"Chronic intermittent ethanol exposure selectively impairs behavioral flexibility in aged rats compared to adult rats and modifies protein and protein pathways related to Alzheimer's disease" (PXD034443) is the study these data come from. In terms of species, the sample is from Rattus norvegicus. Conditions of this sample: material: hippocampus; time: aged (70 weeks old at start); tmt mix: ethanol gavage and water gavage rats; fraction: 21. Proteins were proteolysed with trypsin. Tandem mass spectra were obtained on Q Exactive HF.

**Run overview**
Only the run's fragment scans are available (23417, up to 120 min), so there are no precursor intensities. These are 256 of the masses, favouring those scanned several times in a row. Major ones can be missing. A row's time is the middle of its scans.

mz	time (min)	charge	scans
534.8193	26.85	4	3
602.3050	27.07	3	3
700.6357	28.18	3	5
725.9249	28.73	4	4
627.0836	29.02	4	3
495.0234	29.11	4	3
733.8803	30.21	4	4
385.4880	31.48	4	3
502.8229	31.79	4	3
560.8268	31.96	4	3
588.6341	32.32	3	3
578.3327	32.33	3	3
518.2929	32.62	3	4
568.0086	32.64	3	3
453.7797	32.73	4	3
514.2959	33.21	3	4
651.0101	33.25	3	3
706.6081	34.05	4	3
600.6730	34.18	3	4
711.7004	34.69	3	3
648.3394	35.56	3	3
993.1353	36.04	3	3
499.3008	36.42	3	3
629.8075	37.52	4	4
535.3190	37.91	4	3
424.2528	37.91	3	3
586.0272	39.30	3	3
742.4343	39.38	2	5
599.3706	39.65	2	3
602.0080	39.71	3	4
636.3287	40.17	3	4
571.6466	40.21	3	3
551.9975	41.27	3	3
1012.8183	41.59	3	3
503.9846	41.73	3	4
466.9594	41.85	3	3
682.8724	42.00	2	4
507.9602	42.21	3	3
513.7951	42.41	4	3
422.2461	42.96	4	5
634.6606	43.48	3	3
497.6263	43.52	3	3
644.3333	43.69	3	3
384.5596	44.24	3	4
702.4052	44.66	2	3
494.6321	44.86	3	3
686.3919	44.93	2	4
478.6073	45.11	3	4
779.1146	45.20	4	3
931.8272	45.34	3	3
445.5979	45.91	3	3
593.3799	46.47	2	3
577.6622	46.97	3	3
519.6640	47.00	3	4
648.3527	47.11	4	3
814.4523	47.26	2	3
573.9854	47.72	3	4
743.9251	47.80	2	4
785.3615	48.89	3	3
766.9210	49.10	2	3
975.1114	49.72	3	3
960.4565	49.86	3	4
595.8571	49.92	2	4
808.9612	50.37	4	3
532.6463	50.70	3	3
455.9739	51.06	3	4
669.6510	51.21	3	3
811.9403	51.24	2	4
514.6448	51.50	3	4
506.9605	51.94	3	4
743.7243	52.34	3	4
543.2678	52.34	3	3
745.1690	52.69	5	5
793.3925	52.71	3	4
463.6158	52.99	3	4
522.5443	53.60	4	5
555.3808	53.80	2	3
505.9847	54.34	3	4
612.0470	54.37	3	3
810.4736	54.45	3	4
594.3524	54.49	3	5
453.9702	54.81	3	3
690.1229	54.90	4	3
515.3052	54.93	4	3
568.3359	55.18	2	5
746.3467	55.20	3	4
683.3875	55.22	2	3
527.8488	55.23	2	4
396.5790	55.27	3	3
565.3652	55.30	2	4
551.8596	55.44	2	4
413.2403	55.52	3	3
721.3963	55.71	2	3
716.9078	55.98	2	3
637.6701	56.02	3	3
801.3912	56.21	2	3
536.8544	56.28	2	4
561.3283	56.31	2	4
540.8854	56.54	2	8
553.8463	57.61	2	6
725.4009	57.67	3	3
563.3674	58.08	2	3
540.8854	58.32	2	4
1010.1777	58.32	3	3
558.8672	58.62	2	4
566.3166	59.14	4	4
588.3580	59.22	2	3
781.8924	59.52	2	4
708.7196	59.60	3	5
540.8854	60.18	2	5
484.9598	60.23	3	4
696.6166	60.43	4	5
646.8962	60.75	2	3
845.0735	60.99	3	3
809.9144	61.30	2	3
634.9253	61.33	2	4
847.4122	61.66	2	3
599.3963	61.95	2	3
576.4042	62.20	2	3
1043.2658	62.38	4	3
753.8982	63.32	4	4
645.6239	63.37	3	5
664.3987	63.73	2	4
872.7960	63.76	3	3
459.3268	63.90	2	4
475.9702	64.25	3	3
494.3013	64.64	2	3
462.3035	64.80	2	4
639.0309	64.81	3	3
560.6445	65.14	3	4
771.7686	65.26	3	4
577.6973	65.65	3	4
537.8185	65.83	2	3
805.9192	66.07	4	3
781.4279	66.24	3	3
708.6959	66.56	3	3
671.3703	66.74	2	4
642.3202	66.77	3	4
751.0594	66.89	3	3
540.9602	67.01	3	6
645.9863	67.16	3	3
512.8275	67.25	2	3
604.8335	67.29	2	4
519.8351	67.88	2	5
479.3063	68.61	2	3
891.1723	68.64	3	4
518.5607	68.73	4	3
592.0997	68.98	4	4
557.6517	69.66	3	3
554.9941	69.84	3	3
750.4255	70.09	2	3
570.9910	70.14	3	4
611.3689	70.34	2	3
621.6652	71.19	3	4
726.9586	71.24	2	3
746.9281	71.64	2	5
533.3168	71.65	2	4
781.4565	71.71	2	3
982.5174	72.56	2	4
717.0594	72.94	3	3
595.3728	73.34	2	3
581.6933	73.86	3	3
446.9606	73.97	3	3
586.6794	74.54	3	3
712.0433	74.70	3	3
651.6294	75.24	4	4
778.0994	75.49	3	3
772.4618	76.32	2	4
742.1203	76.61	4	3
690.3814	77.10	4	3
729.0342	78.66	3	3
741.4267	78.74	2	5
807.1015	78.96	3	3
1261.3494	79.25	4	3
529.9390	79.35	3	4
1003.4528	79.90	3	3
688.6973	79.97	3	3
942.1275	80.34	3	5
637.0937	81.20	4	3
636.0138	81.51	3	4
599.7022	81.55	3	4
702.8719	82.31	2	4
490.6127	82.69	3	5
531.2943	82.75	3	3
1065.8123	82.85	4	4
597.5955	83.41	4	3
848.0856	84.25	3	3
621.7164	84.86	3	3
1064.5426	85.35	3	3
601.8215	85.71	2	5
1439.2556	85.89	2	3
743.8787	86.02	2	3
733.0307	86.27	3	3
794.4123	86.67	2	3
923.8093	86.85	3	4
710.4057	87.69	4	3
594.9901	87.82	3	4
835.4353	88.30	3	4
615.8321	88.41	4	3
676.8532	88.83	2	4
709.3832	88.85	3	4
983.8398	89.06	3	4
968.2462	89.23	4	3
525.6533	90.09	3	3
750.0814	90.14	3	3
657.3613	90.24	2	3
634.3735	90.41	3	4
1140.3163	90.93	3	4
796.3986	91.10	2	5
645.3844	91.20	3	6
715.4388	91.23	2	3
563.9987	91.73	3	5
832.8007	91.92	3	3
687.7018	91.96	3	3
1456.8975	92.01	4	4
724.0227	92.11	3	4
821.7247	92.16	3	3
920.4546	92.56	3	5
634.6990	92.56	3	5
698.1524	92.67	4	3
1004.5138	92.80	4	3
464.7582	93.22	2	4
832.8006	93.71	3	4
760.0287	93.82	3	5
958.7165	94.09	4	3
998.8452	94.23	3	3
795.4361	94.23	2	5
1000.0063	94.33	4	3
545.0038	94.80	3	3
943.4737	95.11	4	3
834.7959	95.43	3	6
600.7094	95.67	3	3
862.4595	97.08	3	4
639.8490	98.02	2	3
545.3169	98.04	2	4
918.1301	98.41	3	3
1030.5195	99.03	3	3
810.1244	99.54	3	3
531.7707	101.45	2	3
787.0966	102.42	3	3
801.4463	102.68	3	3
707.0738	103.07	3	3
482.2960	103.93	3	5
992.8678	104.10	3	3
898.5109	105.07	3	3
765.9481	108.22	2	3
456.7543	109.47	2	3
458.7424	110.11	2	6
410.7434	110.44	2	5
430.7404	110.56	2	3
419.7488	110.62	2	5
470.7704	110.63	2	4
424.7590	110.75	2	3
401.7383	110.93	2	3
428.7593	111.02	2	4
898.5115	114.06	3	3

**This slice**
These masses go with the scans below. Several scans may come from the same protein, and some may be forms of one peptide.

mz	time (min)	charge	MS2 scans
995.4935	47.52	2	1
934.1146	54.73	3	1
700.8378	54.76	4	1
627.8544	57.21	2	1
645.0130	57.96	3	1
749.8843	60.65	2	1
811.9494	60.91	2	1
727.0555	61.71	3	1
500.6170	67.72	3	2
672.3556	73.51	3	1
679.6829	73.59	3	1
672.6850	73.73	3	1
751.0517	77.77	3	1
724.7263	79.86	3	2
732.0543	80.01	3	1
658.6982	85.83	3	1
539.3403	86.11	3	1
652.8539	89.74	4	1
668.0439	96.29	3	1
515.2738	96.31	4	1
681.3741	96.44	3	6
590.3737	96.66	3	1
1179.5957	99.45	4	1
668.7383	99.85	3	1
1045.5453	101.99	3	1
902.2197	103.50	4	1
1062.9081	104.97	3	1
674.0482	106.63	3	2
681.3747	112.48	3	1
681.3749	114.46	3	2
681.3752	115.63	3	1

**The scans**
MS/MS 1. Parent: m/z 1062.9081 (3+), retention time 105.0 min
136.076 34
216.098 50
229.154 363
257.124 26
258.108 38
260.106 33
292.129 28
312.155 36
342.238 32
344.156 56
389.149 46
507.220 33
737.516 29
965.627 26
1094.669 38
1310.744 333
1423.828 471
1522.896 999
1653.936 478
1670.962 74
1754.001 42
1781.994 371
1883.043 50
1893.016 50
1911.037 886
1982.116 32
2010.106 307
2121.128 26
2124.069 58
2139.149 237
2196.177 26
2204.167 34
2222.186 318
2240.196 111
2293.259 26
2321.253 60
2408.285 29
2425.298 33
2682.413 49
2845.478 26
Interpreted peaks: b8 = 1522.896, b11 = 1911.037, b9 = 1653.936, b7 = 1423.828, b10 = 1781.994, y2 = 229.154, b6 = 1310.744, b14-H2O = 2222.186, b12 = 2010.106, b13 = 2139.149, b14 = 2240.196, b15-H2O = 2321.253, internal-SQQ = 344.156, a11 = 1883.043, internal-SQ = 216.098, b11-H2O = 1893.016, b18 = 2682.413, internal-MQE = 389.149, a10 = 1754.001, b4 = 1094.669, internal-QE = 258.108, immonium Y = 136.076, internal-MQ = 260.106, internal-SQQY = 507.220, y3 = 342.238, a12 = 1982.116, b16-H2O = 2408.285, b1 = 737.516, internal-QY = 292.129, b3 = 965.627, internal-QQ = 257.124, b19 = 2845.478, b13-H2O = 2121.128
Top candidate: [+304.2071]-K[+304.2071]VEETDIVMQEVETVSQQYLPL (confidence 99%)
Source protein: Cytoplasmic dynein 1 heavy chain 1 (Dync1h1, P38650)

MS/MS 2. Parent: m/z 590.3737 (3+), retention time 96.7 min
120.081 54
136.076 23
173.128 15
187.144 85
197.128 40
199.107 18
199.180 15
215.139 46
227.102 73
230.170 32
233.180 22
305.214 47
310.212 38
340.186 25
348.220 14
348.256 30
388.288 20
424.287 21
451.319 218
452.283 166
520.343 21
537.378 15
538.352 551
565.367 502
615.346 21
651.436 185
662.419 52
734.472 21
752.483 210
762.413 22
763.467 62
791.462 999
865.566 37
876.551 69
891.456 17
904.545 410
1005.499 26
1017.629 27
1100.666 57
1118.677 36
Interpreted peaks: b4 = 791.462, y2 = 538.352, b2 = 565.367, b5 = 904.545, y1 = 451.319, y4 = 752.483, y3 = 651.436, b1 = 452.283, internal-IT-CO = 187.144, internal-PE = 227.102, a5 = 876.551, a4 = 763.467, b7-H2O = 1100.666, immonium F = 120.081, b3 = 662.419, intact tag = 305.214, internal-IT = 215.139, internal-IT-H2O = 197.128, y5 = 865.566, b7 = 1118.677, b6 = 1017.629, internal-LPE = 340.186, y2-H2O = 520.343, y4-H2O = 734.472, a1 = 424.287, internal-PE-CO = 199.107
Top candidate: [+304.2071]-FLPEIITLSK[+304.2071] (confidence 99%)
Source protein: Cytoplasmic dynein 1 heavy chain 1 (Dync1h1, P38650)

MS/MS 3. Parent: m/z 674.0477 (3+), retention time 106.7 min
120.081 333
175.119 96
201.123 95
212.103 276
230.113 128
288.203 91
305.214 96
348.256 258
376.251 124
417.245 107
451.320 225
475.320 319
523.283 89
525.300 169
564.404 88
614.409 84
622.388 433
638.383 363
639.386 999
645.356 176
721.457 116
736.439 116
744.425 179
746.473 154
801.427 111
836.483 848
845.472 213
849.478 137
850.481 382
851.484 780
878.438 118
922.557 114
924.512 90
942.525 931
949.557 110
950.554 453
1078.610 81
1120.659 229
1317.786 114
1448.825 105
Interpreted peaks: y8 = 942.525, b5 = 836.483, b3 = 622.388, immonium F = 120.081, b2 = 475.320, a1 = 348.256, y7 = 845.472, y6 = 744.425, y5 = 645.356, b1 = 376.251, b4 = 721.457, y3 = 417.245, intact tag = 305.214, y1 = 175.119, internal-TV = 201.123, y2 = 288.203, y8-H2O = 924.512, b7 = 1078.610
Top candidate: [+304.2071]-AVFVDLEPTVIDEIR (confidence 99%)
Source protein: Tubulin alpha-4A chain (Tuba4a, Q5XIF6)

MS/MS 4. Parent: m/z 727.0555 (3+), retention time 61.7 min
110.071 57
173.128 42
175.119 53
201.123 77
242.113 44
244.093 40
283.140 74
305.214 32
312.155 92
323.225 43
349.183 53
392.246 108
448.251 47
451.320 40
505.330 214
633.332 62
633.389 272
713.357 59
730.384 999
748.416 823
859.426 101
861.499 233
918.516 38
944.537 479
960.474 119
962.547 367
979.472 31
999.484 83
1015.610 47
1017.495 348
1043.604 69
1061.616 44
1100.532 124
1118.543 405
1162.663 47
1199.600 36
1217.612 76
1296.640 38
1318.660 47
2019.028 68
Interpreted peaks: y7 = 730.384, b4 = 748.416, b6-H2O = 944.537, y11 = 1118.543, b6 = 962.547, y10 = 1017.495, b3 = 633.389, b5 = 861.499, b2 = 505.330, y11-H2O = 1100.532, y9 = 960.474, b1 = 392.246, y8 = 859.426, y10-H2O = 999.484, internal-TV = 201.123, y12 = 1217.612, internal-PGQ = 283.140, b7-H2O = 1043.604, y6 = 633.332, y7-NH3 = 713.357, y1 = 175.119, y3 = 349.183, y13 = 1318.660, y4 = 448.251, b8 = 1162.663, b7 = 1061.616, internal-TV-CO = 173.128, internal-QD = 244.093, y12-H2O = 1199.600, intact tag = 305.214
Top candidate: [+304.2071]-SIQDLTVTGTEPGQVSSR (confidence 99%)
Source protein: Mitogen-activated protein kinase kinase kinase 7 (Map3k7, P0C8E4)

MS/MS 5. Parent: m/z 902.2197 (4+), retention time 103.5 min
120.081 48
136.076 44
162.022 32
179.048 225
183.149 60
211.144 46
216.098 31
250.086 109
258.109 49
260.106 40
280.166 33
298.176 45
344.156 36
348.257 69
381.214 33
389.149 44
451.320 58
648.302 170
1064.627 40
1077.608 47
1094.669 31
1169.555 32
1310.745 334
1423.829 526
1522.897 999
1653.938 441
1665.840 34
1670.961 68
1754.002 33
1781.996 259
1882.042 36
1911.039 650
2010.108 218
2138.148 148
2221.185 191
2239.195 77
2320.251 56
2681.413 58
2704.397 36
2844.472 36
Relative to scan 1, this peptide measures about 419.15 Da heavier. Recurring here: that scan's b4, b6, b7, b8, b9, b10, b11 and b12. Shifted by that mass: that scan's y2 to 648.302 (y6 here).
Interpreted peaks: b8 = 1522.897, b11 = 1911.039, b7 = 1423.829, b9 = 1653.938, b6 = 1310.745, b10 = 1781.996, y1 = 179.048, b12 = 2010.108, y6 = 648.302, y2 = 250.086, internal-LP-CO = 183.149, internal-QE = 258.109, internal-LP = 211.144, internal-PLS = 298.176, internal-MQE = 389.149, immonium Y = 136.076, internal-MQ = 260.106, internal-SQQ = 344.156, a10 = 1754.002, internal-PLS-H2O = 280.166, b4 = 1094.669, internal-SQ = 216.098
Top candidate: [+304.2071]-K[+304.2071]VEETDIVMQEVETVSQQYLPLSTAC[+57.0215] (confidence 90%)
Source protein: Cytoplasmic dynein 1 heavy chain 1 (Dync1h1, P38650)

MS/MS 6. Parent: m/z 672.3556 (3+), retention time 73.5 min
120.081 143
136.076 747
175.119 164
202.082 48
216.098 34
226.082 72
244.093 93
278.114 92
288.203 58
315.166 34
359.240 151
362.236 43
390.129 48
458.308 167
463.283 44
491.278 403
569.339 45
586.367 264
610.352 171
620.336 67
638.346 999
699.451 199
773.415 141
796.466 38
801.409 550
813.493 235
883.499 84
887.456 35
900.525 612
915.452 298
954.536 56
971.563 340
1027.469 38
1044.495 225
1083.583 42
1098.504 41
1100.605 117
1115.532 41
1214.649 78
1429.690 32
Interpreted peaks: b3 = 638.346, immonium Y = 136.076, y8 = 900.525, b4 = 801.409, b2 = 491.278, y9 = 971.563, b5 = 915.452, y5 = 586.367, y7 = 813.493, b6 = 1044.495, y6 = 699.451, a3 = 610.352, y4 = 458.308, y1 = 175.119, y3 = 359.240, immonium F = 120.081, a4 = 773.415, y10 = 1100.605, internal-NE = 244.093, internal-YN = 278.114, y8-NH3 = 883.499, y11 = 1214.649, internal-NE-H2O = 226.082, b3-H2O = 620.336, y2 = 288.203, y9-NH3 = 954.536, internal-SN = 202.082, y5-NH3 = 569.339, a2 = 463.283, b1 = 362.236, y10-NH3 = 1083.583, b7 = 1115.532, b7-NH3 = 1098.504, b6-NH3 = 1027.469, y7-NH3 = 796.466, a5 = 887.456, internal-NE-CO = 216.098, internal-SNL = 315.166, b10 = 1429.690
Top candidate: [+304.2071]-GEFYNEASNLQVAIR (confidence 99%)
Source protein: NADH dehydrogenase [ubiquinone] flavoprotein 1, mitochondrial (Ndufv1, A0A8I6ALF5)

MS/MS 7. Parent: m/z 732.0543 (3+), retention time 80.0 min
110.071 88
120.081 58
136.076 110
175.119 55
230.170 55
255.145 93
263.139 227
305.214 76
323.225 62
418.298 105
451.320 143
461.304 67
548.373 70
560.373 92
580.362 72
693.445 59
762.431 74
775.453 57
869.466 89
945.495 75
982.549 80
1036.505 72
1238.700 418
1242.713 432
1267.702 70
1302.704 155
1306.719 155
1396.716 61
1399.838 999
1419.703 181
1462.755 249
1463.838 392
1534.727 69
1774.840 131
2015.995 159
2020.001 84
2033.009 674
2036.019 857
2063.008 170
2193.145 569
Interpreted peaks: y13 = 1419.703, b1 = 418.298, y2-NH3 = 255.145, y8 = 869.466, y9 = 982.549, intact tag = 305.214, y14 = 1534.727, b4 = 775.453, y1 = 175.119
Top candidate: [+304.2071]-ILEDQESALPAAMVQPR plus a sodium ion in place of a proton (+21.982 Da), site not determined (confidence 40%); alternatively other (confidence 60%)
Source protein: 6-phosphogluconolactonase (Pgls, P85971), if the peptide is right

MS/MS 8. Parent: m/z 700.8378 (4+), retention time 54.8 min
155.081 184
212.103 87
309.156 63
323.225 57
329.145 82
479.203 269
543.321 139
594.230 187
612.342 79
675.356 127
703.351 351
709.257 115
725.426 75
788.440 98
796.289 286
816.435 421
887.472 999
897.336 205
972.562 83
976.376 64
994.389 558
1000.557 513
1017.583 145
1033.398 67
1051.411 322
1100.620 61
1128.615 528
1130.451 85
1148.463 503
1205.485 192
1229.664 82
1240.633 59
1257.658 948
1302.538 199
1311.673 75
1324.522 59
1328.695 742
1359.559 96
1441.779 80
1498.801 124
Interpreted peaks: b5 = 887.472, b8 = 1257.658, b9 = 1328.695, y9 = 994.389, b7 = 1128.615, b6 = 1000.557, y11 = 1148.463, b4 = 816.435, b3 = 703.351, y10 = 1051.411, y7 = 796.289, y4 = 479.203, y8 = 897.336, y13 = 1302.538, y12 = 1205.485, y5 = 594.230, internal-GP = 155.081, b2 = 543.321, a3 = 675.356, b11 = 1498.801, y6 = 709.257, a4 = 788.440, y14 = 1359.559, internal-GPG = 212.103, y11-H2O = 1130.451, a6 = 972.562, a8 = 1229.664, internal-QEA = 329.145, b10 = 1441.779, b9-NH3 = 1311.673, y10-H2O = 1033.398, y9-H2O = 976.376, internal-GPGP = 309.156, a7 = 1100.620, b8-NH3 = 1240.633
Top candidate: [+304.2071]-THC[+57.0215]LALQEALGPGPGPTSDDGC[+57.0215]SR (confidence 99%)
Source protein: PNKD metallo-beta-lactamase domain containing (Pnkd, D3ZXB0)

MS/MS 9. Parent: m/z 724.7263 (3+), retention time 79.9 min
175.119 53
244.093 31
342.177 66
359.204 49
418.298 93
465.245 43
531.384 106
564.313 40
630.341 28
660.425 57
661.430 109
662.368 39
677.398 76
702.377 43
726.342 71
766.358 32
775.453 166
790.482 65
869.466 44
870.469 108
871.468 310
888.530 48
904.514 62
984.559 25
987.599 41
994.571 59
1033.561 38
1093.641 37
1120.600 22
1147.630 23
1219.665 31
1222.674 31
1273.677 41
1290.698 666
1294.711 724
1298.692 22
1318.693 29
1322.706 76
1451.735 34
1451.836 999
Interpreted peaks: b4 = 775.453, b2 = 531.384, b1 = 418.298, b3 = 660.425, y1 = 175.119, y8 = 869.466, y5 = 630.341
Top candidate: [+304.2071]-ILEDQESALPAAMVQPR (confidence 90%)
Source protein: 6-phosphogluconolactonase (Pgls, P85971)

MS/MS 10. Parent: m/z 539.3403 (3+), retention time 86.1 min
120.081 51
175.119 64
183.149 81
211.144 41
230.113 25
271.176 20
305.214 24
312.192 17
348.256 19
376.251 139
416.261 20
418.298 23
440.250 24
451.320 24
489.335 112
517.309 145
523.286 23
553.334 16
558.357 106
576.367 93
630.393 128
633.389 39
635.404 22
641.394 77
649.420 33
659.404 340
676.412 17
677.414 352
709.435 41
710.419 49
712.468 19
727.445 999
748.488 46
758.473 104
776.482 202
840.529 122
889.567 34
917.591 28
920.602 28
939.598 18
Interpreted peaks: y6 = 727.445, b4 = 677.414, b4-H2O = 659.404, b5 = 776.482, y4 = 517.309, b1 = 376.251, y5 = 630.393, y7 = 840.529, b2 = 489.335, b3-H2O = 558.357, b5-H2O = 758.473, b3 = 576.367, internal-LP-CO = 183.149, y1 = 175.119, y6-NH3 = 710.419, a5 = 748.488, internal-LP = 211.144, y6-H2O = 709.435, b6 = 889.567, a4 = 649.420, internal-TQ = 230.113, intact tag = 305.214, internal-PLTQ = 440.250, y2-NH3 = 271.176, y3 = 416.261, a1 = 348.256, y8 = 939.598, internal-PLT = 312.192, internal-PLTQL = 553.334
Top candidate: [+304.2071]-AISTVLPLTQLR (confidence 99%)
Source protein: Cytoplasmic dynein 1 heavy chain 1 (Dync1h1, P38650)

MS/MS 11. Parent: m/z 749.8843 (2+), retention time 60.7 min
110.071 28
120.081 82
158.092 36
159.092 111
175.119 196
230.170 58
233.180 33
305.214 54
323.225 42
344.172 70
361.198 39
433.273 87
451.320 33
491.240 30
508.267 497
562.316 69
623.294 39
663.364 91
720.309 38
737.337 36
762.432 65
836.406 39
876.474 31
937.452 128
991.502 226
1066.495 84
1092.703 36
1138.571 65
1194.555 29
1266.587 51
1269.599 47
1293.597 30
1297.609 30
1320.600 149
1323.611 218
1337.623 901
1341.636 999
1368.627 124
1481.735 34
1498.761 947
Interpreted peaks: parent = 1498.761, y3 = 508.267, b6 = 991.502, y1 = 175.119, y7 = 937.452, immonium W = 159.092, b3 = 663.364, b1 = 433.273, y8 = 1066.495, immonium F = 120.081, y2-NH3 = 344.172, b2 = 562.316, b7 = 1138.571, b4 = 762.432, intact tag = 305.214, y2 = 361.198, y6 = 836.406, y4 = 623.294, y5-NH3 = 720.309, y5 = 737.337, y1-NH3 = 158.092, b5 = 876.474, y3-NH3 = 491.240
Top candidate: [+304.2071]-QETVNDFWR (confidence 99%)
Source protein: Receptor-type tyrosine-protein phosphatase epsilon (Ptpre, B2GV87)

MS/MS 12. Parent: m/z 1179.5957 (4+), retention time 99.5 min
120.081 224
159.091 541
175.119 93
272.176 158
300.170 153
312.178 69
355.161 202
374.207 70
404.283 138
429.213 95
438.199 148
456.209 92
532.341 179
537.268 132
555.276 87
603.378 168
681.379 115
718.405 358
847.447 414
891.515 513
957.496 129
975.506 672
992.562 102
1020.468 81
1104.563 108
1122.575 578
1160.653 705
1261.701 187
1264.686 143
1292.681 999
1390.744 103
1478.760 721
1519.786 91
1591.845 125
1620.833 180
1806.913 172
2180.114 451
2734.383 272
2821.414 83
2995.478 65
Interpreted peaks: b9 = 1292.681, b10 = 1478.760, y11 = 1160.653, b6 = 975.506, b7 = 1122.575, immonium W = 159.091, y8 = 891.515, y19 = 2180.114, b5 = 847.447, b4 = 718.405, y24 = 2734.383, immonium F = 120.081, internal-PEQ = 355.161, y12 = 1261.701, y15 = 1620.833, b2 = 532.341, y16 = 1806.913, b3 = 603.378, internal-IW-CO = 272.176, internal-IW = 300.170, a9 = 1264.686, b1 = 404.283, b6-H2O = 957.496, b11 = 1591.845, y6 = 681.379, b7-H2O = 1104.563, y13 = 1390.744, y9 = 992.562, internal-WLE = 429.213, y1 = 175.119, internal-PEQT = 456.209, y14 = 1519.786, internal-PEQTV = 555.276, y25 = 2821.414, internal-PYL = 374.207, y2 = 312.178, y27 = 2995.478
Top candidate: [+304.2071]-VQADEQFGIWLESSSPEQTVPYLWTEETPATPIGQAIHR (confidence 99%)
Source protein: Cytoplasmic dynein 1 heavy chain 1 (Dync1h1, P38650)

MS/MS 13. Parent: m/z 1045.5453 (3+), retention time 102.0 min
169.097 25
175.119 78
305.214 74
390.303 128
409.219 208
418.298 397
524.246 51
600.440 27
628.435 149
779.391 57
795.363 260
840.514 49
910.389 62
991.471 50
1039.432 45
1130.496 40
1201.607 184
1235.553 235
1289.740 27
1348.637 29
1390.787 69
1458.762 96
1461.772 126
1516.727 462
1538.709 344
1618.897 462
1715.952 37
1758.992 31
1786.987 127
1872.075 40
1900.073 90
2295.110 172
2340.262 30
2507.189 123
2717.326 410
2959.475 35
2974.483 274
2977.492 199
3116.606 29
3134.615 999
Interpreted peaks: -
Top candidate: unidentified

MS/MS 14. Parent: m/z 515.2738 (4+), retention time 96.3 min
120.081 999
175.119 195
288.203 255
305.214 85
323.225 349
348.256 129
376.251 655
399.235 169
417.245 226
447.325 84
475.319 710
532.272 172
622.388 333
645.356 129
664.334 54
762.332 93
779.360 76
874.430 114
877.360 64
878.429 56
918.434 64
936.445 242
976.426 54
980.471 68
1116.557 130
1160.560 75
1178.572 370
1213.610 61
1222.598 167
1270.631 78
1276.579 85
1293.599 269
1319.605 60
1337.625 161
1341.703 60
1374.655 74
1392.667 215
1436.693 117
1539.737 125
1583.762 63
Compared with scan 3, this peptide measures about 37.94 Da heavier. Shared peaks include that scan's b1, b2, b3, y1, y2, y3 and y5. Shifted by that mass: that scan's b7 to 1116.557.
Interpreted peaks: immonium F = 120.081, b2 = 475.319, b1 = 376.251, b3 = 622.388, y2 = 288.203, y3 = 417.245, y1 = 175.119, y4 = 532.272, y3-H2O = 399.235, y10 = 1222.598, y11 = 1337.625, b7 = 1116.557, a1 = 348.256, y5 = 645.356, y12 = 1436.693, intact tag = 305.214, a2 = 447.325, y13 = 1583.762, b8 = 1213.610, y11-H2O = 1319.605
Top candidate: [+304.2071]-AVFVDLEPTVIDEIR with a calcium ion in place of two protons (+37.947 Da) (unlocalised) (confidence 90%)
Source protein: Tubulin alpha-4A chain (Tuba4a, Q5XIF6)

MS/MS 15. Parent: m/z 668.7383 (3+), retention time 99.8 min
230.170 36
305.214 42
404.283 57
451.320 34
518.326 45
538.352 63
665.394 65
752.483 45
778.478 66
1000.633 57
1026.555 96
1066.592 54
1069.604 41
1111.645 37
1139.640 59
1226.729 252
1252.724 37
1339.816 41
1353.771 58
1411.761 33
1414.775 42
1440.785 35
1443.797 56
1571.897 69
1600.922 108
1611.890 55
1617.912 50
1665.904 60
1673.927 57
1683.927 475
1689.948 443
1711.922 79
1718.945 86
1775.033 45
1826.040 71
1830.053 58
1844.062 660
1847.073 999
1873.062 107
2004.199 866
Relative to scan 2, the neutral mass is about 235.09 Da heavier. The peaks in common include scan 2's y1, y2 and y4. Moved by the same mass: scan 2's b4 to 1026.555 (b6 here), b5 to 1139.640 (b7 here), b6 to 1252.724 (b8 here), b7 to 1353.771 (b9 here).
Interpreted peaks: parent = 2004.199, y8 = 1226.729, y11 = 1600.922, b6 = 1026.555, b4 = 778.478, b3 = 665.394, y2 = 538.352, b7 = 1139.640, b9 = 1353.771, b1 = 404.283, b2 = 518.326, y4 = 752.483, intact tag = 305.214, y9 = 1339.816, a7 = 1111.645, b8 = 1252.724, y1 = 451.320
Top candidate: [+304.2071]-VNFLPEIITLSK[+304.2071] with a sodium ion in place of a proton (+21.982 Da) (unlocalised) (confidence 90%)
Source protein: Cytoplasmic dynein 1 heavy chain 1 (Dync1h1, P38650)

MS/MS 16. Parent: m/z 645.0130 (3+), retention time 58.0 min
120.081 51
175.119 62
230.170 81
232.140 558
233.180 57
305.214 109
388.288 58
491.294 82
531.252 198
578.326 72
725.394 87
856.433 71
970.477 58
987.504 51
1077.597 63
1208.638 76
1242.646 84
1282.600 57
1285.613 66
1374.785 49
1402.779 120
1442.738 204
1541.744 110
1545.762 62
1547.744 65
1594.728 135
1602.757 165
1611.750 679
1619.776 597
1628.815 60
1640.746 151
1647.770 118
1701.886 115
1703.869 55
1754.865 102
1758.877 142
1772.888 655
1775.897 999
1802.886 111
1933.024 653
Interpreted peaks: parent = 1933.024, y2 = 232.140, y10 = 1442.738, y5 = 531.252, b6 = 1402.779, b9 = 1701.886, intact tag = 305.214, b3 = 725.394, b1 = 491.294, y8 = 1208.638, b2 = 578.326, b4 = 856.433, y7 = 1077.597, y1 = 175.119, b5 = 970.477, immonium F = 120.081, a6 = 1374.785
Top candidate: [+304.2071]-WSFMNK[+304.2071]PSDGR (confidence 99%)
Source protein: NADH dehydrogenase [ubiquinone] flavoprotein 1, mitochondrial (Ndufv1, A0A8I6ALF5)

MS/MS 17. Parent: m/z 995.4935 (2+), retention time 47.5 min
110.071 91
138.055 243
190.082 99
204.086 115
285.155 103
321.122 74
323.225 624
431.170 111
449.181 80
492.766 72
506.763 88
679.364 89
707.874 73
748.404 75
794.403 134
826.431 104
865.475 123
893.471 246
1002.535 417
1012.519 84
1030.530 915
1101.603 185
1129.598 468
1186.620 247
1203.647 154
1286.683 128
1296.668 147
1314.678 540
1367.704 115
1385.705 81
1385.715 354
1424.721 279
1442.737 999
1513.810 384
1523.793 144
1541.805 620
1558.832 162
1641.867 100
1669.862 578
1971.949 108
Interpreted peaks: b11 = 1442.737, b6 = 1030.530, b12 = 1541.805, b13 = 1669.862, b9 = 1314.678, b7 = 1129.598, a6 = 1002.535, a12 = 1513.810, b10 = 1385.715, b11-H2O = 1424.721, b8 = 1186.620, b5 = 893.471, a7 = 1101.603, b9-H2O = 1296.668, b12-H2O = 1523.793, b4 = 794.403, a9 = 1286.683, a5 = 865.475, b10-H2O = 1367.704, y4-H2O = 431.170, b13-H2O++ = 826.431, internal-VGQ = 285.155, a13 = 1641.867, y2 = 190.082, immonium H = 110.071, b6-H2O = 1012.519, y4 = 449.181, y3 = 321.122
Top candidate: [+304.2071]-EC[+57.0215]ISVHVGQAGVQMGN (confidence 99%)
Source protein: Tubulin alpha-4A chain (Tuba4a, Q5XIF6)

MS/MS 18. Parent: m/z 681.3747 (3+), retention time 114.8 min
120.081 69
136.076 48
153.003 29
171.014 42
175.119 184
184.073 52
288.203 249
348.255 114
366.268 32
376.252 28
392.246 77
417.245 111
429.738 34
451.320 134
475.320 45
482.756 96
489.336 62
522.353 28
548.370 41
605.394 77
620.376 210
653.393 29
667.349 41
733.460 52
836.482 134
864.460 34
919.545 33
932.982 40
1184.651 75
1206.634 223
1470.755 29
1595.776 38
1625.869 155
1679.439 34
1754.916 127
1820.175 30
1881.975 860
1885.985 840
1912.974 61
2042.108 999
Relative to scan 3, the neutral mass is about 21.98 Da heavier. Recurring here: that scan's b1, b2, b5, y1, y2 and y3.
Interpreted peaks: parent = 2042.108, y2 = 288.203, y10 = 1206.634, y1 = 175.119, b12 = 1625.869, b5 = 836.482, b13 = 1754.916, a1 = 348.255, y3 = 417.245, y8++ = 482.756, immonium F = 120.081, b2 = 475.320, b1 = 376.252
Top candidate: [+304.2071]-AVFVDLEPTVIDEIR with a sodium ion in place of a proton (+21.982 Da) (unlocalised) (confidence 90%)
Source protein: Tubulin alpha-4A chain (Tuba4a, Q5XIF6)

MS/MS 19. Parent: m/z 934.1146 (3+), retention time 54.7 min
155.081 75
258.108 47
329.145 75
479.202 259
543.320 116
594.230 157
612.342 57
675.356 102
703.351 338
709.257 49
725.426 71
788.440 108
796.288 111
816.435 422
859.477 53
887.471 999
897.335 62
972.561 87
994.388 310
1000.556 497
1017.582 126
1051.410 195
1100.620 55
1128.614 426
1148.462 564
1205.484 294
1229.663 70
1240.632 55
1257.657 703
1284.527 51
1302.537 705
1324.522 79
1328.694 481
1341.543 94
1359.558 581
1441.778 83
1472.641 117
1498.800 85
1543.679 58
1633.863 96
The same neutral mass as scan 8, at another charge and at about the same time. Shared peaks include that scan's y7, y8, y9, y10, y11, y12, y13 and y14.
Interpreted peaks: b5 = 887.471, y13 = 1302.537, b8 = 1257.657, y14 = 1359.558, y11 = 1148.462, b6 = 1000.556, b9 = 1328.694, b7 = 1128.614, b4 = 816.435, b3 = 703.351, y9 = 994.388, y12 = 1205.484, y4 = 479.202, y10 = 1051.410, y5 = 594.230, y15 = 1472.641, b2 = 543.320, y7 = 796.288, a4 = 788.440, a3 = 675.356, y14-H2O = 1341.543, a6 = 972.561, b11 = 1498.800, b10 = 1441.778, internal-QEA = 329.145, internal-GP = 155.081, a8 = 1229.663, y8 = 897.335, y16 = 1543.679, a7 = 1100.620, b8-NH3 = 1240.632, a5 = 859.477, y13-H2O = 1284.527, y6 = 709.257, internal-QE = 258.108
Top candidate: [+304.2071]-THC[+57.0215]LALQEALGPGPGPTSDDGC[+57.0215]SR (confidence 99%)
Source protein: PNKD metallo-beta-lactamase domain containing (Pnkd, D3ZXB0)

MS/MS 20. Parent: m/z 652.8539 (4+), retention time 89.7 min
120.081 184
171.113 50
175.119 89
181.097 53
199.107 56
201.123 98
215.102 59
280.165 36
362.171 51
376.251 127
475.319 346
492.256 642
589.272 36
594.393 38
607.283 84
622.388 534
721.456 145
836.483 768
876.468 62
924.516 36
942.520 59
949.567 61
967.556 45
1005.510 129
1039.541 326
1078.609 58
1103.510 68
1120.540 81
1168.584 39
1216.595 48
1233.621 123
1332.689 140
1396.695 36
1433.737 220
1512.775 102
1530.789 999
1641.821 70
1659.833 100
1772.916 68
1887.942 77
Against scan 3, the neutral mass is about 588.27 Da heavier. Shared peaks include that scan's b1, b2, b3, b4, b5, b7 and y1. Moved by the same mass: scan 3's y2 to 876.468 (y7 here), y3 to 1005.510 (y8 here), y5 to 1233.621 (y10 here), y6 to 1332.689 (y11 here), y7 to 1433.737 (y12 here).
Interpreted peaks: y13 = 1530.789, b5 = 836.483, y4 = 492.256, b3 = 622.388, b2 = 475.319, y12 = 1433.737, immonium F = 120.081, b4 = 721.456, y11 = 1332.689, y8 = 1005.510, b1 = 376.251, y10 = 1233.621, y13-H2O = 1512.775, y14 = 1659.833, internal-TV = 201.123, y1 = 175.119, y5 = 607.283, y9 = 1120.540, y16 = 1887.942, y14-H2O = 1641.821, y9-NH3 = 1103.510, y15 = 1772.916, y7 = 876.468, b6 = 949.567, internal-VD = 215.102, b7 = 1078.609, internal-PT = 199.107, internal-PT-H2O = 181.097, internal-FVD = 362.171, internal-PT-CO = 171.113, y10-NH3 = 1216.595, a3 = 594.393
Top candidate: [+304.2071]-AVFVDLEPTVIDEIRN[+0.9840]GPYR (confidence 98%)
Source protein: Tubulin alpha-4A chain (Tuba4a, Q5XIF6)

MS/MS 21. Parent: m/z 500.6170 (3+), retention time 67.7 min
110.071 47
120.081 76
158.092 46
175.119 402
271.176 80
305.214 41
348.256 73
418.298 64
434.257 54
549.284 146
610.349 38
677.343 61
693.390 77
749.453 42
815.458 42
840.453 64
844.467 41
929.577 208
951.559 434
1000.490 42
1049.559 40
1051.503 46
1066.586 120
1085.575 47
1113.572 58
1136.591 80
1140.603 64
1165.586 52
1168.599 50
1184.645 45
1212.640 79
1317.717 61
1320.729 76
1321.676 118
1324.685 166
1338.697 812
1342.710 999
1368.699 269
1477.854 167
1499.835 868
Interpreted peaks: -
Top candidate: none found

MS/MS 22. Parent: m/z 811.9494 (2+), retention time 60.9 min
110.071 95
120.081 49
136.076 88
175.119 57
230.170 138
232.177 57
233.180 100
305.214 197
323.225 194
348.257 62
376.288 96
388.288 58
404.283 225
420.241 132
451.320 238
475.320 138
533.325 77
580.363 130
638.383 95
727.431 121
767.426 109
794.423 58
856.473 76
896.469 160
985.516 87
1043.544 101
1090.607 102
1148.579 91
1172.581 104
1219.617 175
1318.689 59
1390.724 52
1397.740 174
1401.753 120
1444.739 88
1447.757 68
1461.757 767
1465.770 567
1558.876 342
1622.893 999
Interpreted peaks: parent = 1622.893, y1 = 451.320, b1 = 404.283, intact tag = 305.214, y7 = 1219.617, b5 = 896.469, b2 = 475.320, y2 = 580.363, y3 = 727.431, b4 = 767.426, b7 = 1172.581, b6 = 1043.544, a1 = 376.288, b3 = 638.383, y6 = 1148.579, immonium Y = 136.076, y5 = 985.516, y4 = 856.473, immonium F = 120.081
Top candidate: [+304.2071]-VAYEEFEK[+304.2071] (confidence 99%)
Source protein: Cytoplasmic dynein 1 heavy chain 1 (Dync1h1, P38650)

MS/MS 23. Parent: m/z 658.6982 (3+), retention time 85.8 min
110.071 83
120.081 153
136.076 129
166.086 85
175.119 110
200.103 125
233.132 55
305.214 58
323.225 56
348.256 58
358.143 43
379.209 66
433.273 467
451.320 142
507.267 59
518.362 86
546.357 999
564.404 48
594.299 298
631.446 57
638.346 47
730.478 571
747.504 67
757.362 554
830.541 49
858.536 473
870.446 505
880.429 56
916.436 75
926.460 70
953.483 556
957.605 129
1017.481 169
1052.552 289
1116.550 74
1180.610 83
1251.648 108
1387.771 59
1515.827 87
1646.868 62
Interpreted peaks: b2 = 546.357, b4 = 730.478, y8-CH4SO = 953.483, y6 = 757.362, y7 = 870.446, b5 = 858.536, b1 = 433.273, y5 = 594.299, y9-CH4SO = 1052.552, y8 = 1017.481, immonium F = 120.081, immonium Y = 136.076, b6 = 957.605, internal-AQ = 200.103, y1 = 175.119, y11-CH4SO = 1251.648, a2 = 518.362, y10-CH4SO = 1180.610, y9 = 1116.550, y3 = 379.209, y4 = 507.267, intact tag = 305.214, a3 = 631.446, a5 = 830.541
Top candidate: [+304.2071]-QLIAQVM[+15.9949]LYSQGFR (confidence 99%)
Source protein: Cytoplasmic dynein 1 heavy chain 1 (Dync1h1, P38650)

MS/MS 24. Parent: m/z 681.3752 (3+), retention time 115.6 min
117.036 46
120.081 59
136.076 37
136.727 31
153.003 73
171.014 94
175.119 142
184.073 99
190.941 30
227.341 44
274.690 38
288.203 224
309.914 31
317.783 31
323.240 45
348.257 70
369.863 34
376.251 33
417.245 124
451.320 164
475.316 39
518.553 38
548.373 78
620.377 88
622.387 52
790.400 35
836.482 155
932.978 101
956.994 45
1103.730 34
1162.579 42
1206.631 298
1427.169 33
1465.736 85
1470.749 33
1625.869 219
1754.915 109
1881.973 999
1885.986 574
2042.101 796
Same precursor as scan 18. A modification may sit on another residue here, which would move the fragments between the two sites. The peaks in common include scan 18's b2, b5, b12, b13, y1, y2, y3 and y10.
Interpreted peaks: parent = 2042.101, y10 = 1206.631, y2 = 288.203, b12 = 1625.869, b5 = 836.482, y1 = 175.119, y3 = 417.245, b13 = 1754.915, a1 = 348.257, immonium F = 120.081, b3 = 622.387, b2 = 475.316, b1 = 376.251
Top candidate: [+304.2071]-AVFVDLEPTVIDEIR plus a sodium ion in place of a proton (+21.982 Da), site not determined (confidence 90%)
Source protein: Tubulin alpha-4A chain (Tuba4a, Q5XIF6)

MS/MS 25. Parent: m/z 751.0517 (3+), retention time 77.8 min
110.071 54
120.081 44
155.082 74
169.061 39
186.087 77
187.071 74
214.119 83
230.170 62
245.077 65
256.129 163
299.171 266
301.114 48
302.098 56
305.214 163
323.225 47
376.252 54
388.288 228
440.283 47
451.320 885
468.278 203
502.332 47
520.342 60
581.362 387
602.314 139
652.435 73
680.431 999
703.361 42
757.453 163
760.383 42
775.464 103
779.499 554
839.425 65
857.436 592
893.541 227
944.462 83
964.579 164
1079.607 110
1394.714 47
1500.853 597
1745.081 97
Interpreted peaks: b3 = 680.431, y1 = 451.320, y5 = 857.436, b4 = 779.499, b2 = 581.362, b5 = 893.541, b1 = 468.278, b6 = 964.579, internal-PGT = 256.129, intact tag = 305.214, y2 = 602.314, b7 = 1079.607, internal-VN = 214.119, internal-NA = 186.087, internal-PG = 155.082, internal-AD = 187.071, a3 = 652.435, internal-DE = 245.077, y5-H2O = 839.425, internal-DEG = 302.098, internal-NAD = 301.114, b10 = 1394.714, a1 = 440.283, y4 = 760.383, y3 = 703.361
Top candidate: [+304.2071]-YLVVNADEGEPGTC[+47.9847]K[+304.2071] (confidence 90%)
Source protein: NADH dehydrogenase [ubiquinone] flavoprotein 1, mitochondrial (Ndufv1, A0A8I6ALF5)

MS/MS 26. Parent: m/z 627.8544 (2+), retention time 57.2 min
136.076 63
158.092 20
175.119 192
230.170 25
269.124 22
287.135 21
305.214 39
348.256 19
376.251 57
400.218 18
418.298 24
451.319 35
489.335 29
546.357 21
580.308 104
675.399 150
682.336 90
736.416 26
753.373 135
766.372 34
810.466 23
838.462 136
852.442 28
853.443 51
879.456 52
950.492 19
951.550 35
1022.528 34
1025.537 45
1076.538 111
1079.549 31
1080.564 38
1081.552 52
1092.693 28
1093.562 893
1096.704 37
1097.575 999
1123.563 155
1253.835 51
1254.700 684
Interpreted peaks: parent = 1254.700, y1 = 175.119, b4 = 675.399, b5 = 838.462, y4 = 580.308, immonium Y = 136.076, b1 = 376.251, y7 = 879.456, intact tag = 305.214, b6 = 951.550, y6 = 766.372, b2 = 489.335, a5 = 810.466, y2-NH3 = 287.135, b3 = 546.357, y1-NH3 = 158.092, a1 = 348.256, y3-NH3 = 400.218
Top candidate: [+304.2071]-ALGEYLER (confidence 99%)
Source protein: Cytoplasmic dynein 1 heavy chain 1 (Dync1h1, P38650)

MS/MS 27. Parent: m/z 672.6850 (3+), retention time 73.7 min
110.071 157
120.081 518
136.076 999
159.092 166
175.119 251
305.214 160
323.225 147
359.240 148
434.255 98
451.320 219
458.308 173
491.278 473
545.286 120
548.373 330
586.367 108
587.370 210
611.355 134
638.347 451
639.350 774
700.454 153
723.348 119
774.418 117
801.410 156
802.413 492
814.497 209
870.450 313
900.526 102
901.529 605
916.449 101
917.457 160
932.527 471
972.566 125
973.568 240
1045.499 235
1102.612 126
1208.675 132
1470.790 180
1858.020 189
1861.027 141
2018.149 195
Relative to scan 6, the neutral mass is about 0.99 Da heavier. Shared peaks include scan 6's b2, b3, b4, y1, y3, y4, y5 and y8.
Interpreted peaks: immonium Y = 136.076, immonium F = 120.081, b2 = 491.278, b3 = 638.347, y1 = 175.119, y4 = 458.308, intact tag = 305.214, b4 = 801.410, y3 = 359.240, y5 = 586.367, y8 = 900.526
Top candidate: [+304.2071]-GEFYN[+0.9840]EASNLQVAIR (confidence 98%)
Source protein: NADH dehydrogenase [ubiquinone] flavoprotein 1, mitochondrial (Ndufv1, A0A8I6ALF5)

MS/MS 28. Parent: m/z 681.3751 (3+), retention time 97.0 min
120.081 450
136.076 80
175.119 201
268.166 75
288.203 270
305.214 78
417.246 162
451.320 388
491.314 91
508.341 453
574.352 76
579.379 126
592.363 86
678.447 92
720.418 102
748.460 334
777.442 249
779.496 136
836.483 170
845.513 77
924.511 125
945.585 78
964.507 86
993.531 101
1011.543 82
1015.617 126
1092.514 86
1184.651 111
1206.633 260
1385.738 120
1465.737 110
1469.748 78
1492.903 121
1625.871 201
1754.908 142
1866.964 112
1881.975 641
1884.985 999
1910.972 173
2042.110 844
Interpreted peaks: -
Top candidate: none found

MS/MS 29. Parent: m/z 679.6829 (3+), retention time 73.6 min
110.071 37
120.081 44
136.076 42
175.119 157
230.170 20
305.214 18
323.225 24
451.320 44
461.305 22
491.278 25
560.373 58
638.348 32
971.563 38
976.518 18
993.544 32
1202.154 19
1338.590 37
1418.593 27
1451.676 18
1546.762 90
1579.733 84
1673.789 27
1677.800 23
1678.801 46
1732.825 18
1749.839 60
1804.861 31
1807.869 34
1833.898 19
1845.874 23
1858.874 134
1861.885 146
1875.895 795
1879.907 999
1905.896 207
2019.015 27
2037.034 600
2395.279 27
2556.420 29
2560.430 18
Relative to scan 6, this peptide measures about 21.98 Da heavier. Shared peaks include that scan's b2, b3, y1 and y9. Shifted by that mass: that scan's b10 to 1451.676.
Interpreted peaks: parent = 2037.034, y1 = 175.119, y13 = 1546.762, b11 = 1579.733, b13 = 1749.839, b12 = 1678.801, immonium F = 120.081, immonium Y = 136.076, y9 = 971.563, b9 = 1338.590, b3 = 638.348, b2 = 491.278, b10 = 1451.676, intact tag = 305.214, b13-NH3 = 1732.825
Top candidate: [+304.2071]-GEFYNEASNLQVAIR plus a sodium ion in place of a proton (+21.982 Da), site not determined (confidence 90%)
Source protein: NADH dehydrogenase [ubiquinone] flavoprotein 1, mitochondrial (Ndufv1, A0A8I6ALF5)

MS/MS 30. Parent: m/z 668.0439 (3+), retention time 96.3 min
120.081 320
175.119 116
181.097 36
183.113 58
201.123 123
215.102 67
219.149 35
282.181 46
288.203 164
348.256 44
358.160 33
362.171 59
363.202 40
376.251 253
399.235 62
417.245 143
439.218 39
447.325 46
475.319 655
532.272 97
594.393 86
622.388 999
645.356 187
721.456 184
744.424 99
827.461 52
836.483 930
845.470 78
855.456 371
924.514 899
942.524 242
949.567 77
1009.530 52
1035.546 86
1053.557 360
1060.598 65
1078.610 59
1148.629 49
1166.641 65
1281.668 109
Relative to scan 3, the neutral mass is about 18.01 Da lighter. The peaks in common include scan 3's b4, b5, b7, y1, y2, y3, y5 and y6. Moved by the same mass: scan 3's y7 to 827.461, y8 to 924.514.
Interpreted peaks: b3 = 622.388, b5 = 836.483, y8 = 924.514, b2 = 475.319, y9 = 1053.557, immonium F = 120.081, b1 = 376.251, y5 = 645.356, b4 = 721.456, y2 = 288.203, y3 = 417.245, y1 = 175.119, y11 = 1281.668, y6 = 744.424, y4 = 532.272, a3 = 594.393, y9-H2O = 1035.546, b6 = 949.567, internal-VD = 215.102, y10 = 1166.641, b7-H2O = 1060.598, y3-H2O = 399.235, internal-FVD = 362.171, b7 = 1078.610, internal-T[-18.0106]V = 183.113, y7 = 827.461, y10-H2O = 1148.629, a2 = 447.325, a1 = 348.256, internal-PT[-18.0106] = 181.097, internal-DLE = 358.160
Top candidate: [+304.2071]-AVFVDLEPT[-18.0106]VIDEIR (confidence 50%); alternatively [+304.2071]-AVFVDLE[-18.0106]PTVIDEIR (confidence 35%); alternatively other (confidence 15%)
The doubt is over which residue is modified.
Source protein: Tubulin alpha-4A chain (Tuba4a, Q5XIF6)

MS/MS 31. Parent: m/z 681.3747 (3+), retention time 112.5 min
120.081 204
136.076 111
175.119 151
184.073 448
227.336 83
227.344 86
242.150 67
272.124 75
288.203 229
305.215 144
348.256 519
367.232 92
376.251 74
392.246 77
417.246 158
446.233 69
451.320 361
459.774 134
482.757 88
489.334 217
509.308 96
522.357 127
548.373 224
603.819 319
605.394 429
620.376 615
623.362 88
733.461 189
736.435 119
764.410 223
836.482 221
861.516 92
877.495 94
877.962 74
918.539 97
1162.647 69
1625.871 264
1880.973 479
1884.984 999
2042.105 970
Interpreted peaks: parent = 2042.105, a1 = 348.256, y10++ = 603.819, b12 = 1625.871, y2 = 288.203, b5 = 836.482, immonium F = 120.081, y3 = 417.246, y1 = 175.119, intact tag = 305.215, y8++ = 482.757, b1 = 376.251
Top candidate: [+304.2071]-AVFVDLEPTVIDEIR plus a sodium ion in place of a proton (+21.982 Da), site not determined (confidence 40%); alternatively other (confidence 60%)
Source protein: Tubulin alpha-4A chain (Tuba4a, Q5XIF6), if the peptide is right

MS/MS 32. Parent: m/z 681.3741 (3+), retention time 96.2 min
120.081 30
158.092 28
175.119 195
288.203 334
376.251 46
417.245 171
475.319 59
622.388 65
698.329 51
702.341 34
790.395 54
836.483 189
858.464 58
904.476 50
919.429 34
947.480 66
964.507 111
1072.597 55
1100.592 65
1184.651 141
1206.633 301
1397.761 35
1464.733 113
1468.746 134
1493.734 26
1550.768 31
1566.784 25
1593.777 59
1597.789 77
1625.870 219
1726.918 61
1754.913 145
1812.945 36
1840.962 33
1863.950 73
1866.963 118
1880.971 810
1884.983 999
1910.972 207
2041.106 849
The same precursor as scan 18, but 19 min earlier. A modification may sit on another residue here, which would move the fragments between the two sites. The peaks in common include that scan's b2, b5, b12, b13, y1, y2, y3 and y10.
Interpreted peaks: y2 = 288.203, y10 = 1206.633, b12 = 1625.870, y1 = 175.119, b5 = 836.483, y3 = 417.245, b13 = 1754.913, b3 = 622.388, b7 = 1100.592, a13 = 1726.918, b2 = 475.319, a7 = 1072.597, b1 = 376.251, b10 = 1397.761, y13-NH3 = 1550.768, immonium F = 120.081, y1-NH3 = 158.092
Top candidate: [+304.2071]-AVFVDLEPTVIDEIR and a sodium ion in place of a proton (+21.982 Da), position not fixed by the fragments (confidence 90%)
Source protein: Tubulin alpha-4A chain (Tuba4a, Q5XIF6)

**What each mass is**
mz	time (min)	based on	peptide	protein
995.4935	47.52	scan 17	[+304.2071]-EC[+57.0215]ISVHVGQAGVQMGN	Tuba4a
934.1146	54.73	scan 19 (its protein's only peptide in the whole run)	[+304.2071]-THC[+57.0215]LALQEALGPGPGPTSDDGC[+57.0215]SR	Pnkd (rests on one peptide)
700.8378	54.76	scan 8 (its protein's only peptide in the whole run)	[+304.2071]-THC[+57.0215]LALQEALGPGPGPTSDDGC[+57.0215]SR	Pnkd (rests on one peptide)
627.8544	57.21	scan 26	[+304.2071]-ALGEYLER	Dync1h1
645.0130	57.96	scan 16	[+304.2071]-WSFMNK[+304.2071]PSDGR	Ndufv1
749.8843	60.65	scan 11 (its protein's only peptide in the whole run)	[+304.2071]-QETVNDFWR	Ptpre (rests on one peptide)
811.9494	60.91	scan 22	[+304.2071]-VAYEEFEK[+304.2071]	Dync1h1
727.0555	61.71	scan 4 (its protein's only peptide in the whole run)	[+304.2071]-SIQDLTVTGTEPGQVSSR	Map3k7 (rests on one peptide)
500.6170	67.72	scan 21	unknown	-
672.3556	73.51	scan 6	[+304.2071]-GEFYNEASNLQVAIR	Ndufv1
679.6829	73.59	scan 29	[+304.2071]-GEFYNEASNLQVAIR, carrying a sodium ion in place of a proton (+21.982 Da) at an undetermined site	Ndufv1
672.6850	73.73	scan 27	[+304.2071]-GEFYN[+0.9840]EASNLQVAIR	Ndufv1
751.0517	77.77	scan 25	[+304.2071]-YLVVNADEGEPGTC[+47.9847]K[+304.2071]	Ndufv1
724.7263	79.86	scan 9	[+304.2071]-ILEDQESALPAAMVQPR	Pgls
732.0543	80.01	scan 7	[+304.2071]-ILEDQESALPAAMVQPR with a sodium ion in place of a proton (+21.982 Da); the site is not settled (only a guess)	Pgls, if the peptide is right
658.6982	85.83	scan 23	[+304.2071]-QLIAQVM[+15.9949]LYSQGFR	Dync1h1
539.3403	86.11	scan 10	[+304.2071]-AISTVLPLTQLR	Dync1h1
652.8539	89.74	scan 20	[+304.2071]-AVFVDLEPTVIDEIRN[+0.9840]GPYR	Tuba4a
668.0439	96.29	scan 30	[+304.2071]-AVFVDLEPT[-18.0106]VIDEIR (site uncertain)	Tuba4a
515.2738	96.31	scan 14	[+304.2071]-AVFVDLEPTVIDEIR, carrying a calcium ion in place of two protons (+37.947 Da) at an undetermined site	Tuba4a
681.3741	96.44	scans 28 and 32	[+304.2071]-AVFVDLEPTVIDEIR with a sodium ion in place of a proton (+21.982 Da) (unlocalised)	Tuba4a
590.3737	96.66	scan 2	[+304.2071]-FLPEIITLSK[+304.2071]	Dync1h1
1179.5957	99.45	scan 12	[+304.2071]-VQADEQFGIWLESSSPEQTVPYLWTEETPATPIGQAIHR	Dync1h1
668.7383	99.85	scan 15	[+304.2071]-VNFLPEIITLSK[+304.2071] and a sodium ion in place of a proton (+21.982 Da), position not fixed by the fragments	Dync1h1
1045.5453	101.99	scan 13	unknown	-
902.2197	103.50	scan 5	[+304.2071]-K[+304.2071]VEETDIVMQEVETVSQQYLPLSTAC[+57.0215]	Dync1h1
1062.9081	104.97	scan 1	[+304.2071]-K[+304.2071]VEETDIVMQEVETVSQQYLPL	Dync1h1
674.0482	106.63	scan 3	[+304.2071]-AVFVDLEPTVIDEIR	Tuba4a
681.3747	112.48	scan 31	[+304.2071]-AVFVDLEPTVIDEIR with a sodium ion in place of a proton (+21.982 Da) (unlocalised) (only a guess)	Tuba4a, if the peptide is right
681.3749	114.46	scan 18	[+304.2071]-AVFVDLEPTVIDEIR with a sodium ion in place of a proton (+21.982 Da) (unlocalised)	Tuba4a
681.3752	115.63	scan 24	[+304.2071]-AVFVDLEPTVIDEIR with a sodium ion in place of a proton (+21.982 Da); the site is not settled	Tuba4a

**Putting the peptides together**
- Scans 1, 2, 5, 10, 12, 15, 22, 23 and 26: 9 peptides of Cytoplasmic dynein 1 heavy chain 1 (Dync1h1, P38650). These scans cover residues 402-409, 735-746, 1612-1619, 2045-2058, 3781-3806, 3949-3987 and 4578-4589 of its 4644 residues.
- Scans 3, 14, 17, 18, 20, 24, 30 and 32: 3 peptides of Tubulin alpha-4A chain (Tuba4a, Q5XIF6). These scans cover residues 3-18 and 65-84 of its 448 residues. Scan 31 may belong here too.
- Scans 6, 16, 25, 27 and 29: 3 peptides of NADH dehydrogenase [ubiquinone] flavoprotein 1, mitochondrial (Ndufv1, A0A8I6ALF5). These scans cover residues 99-109, 112-126 and 160-174 of its 464 residues.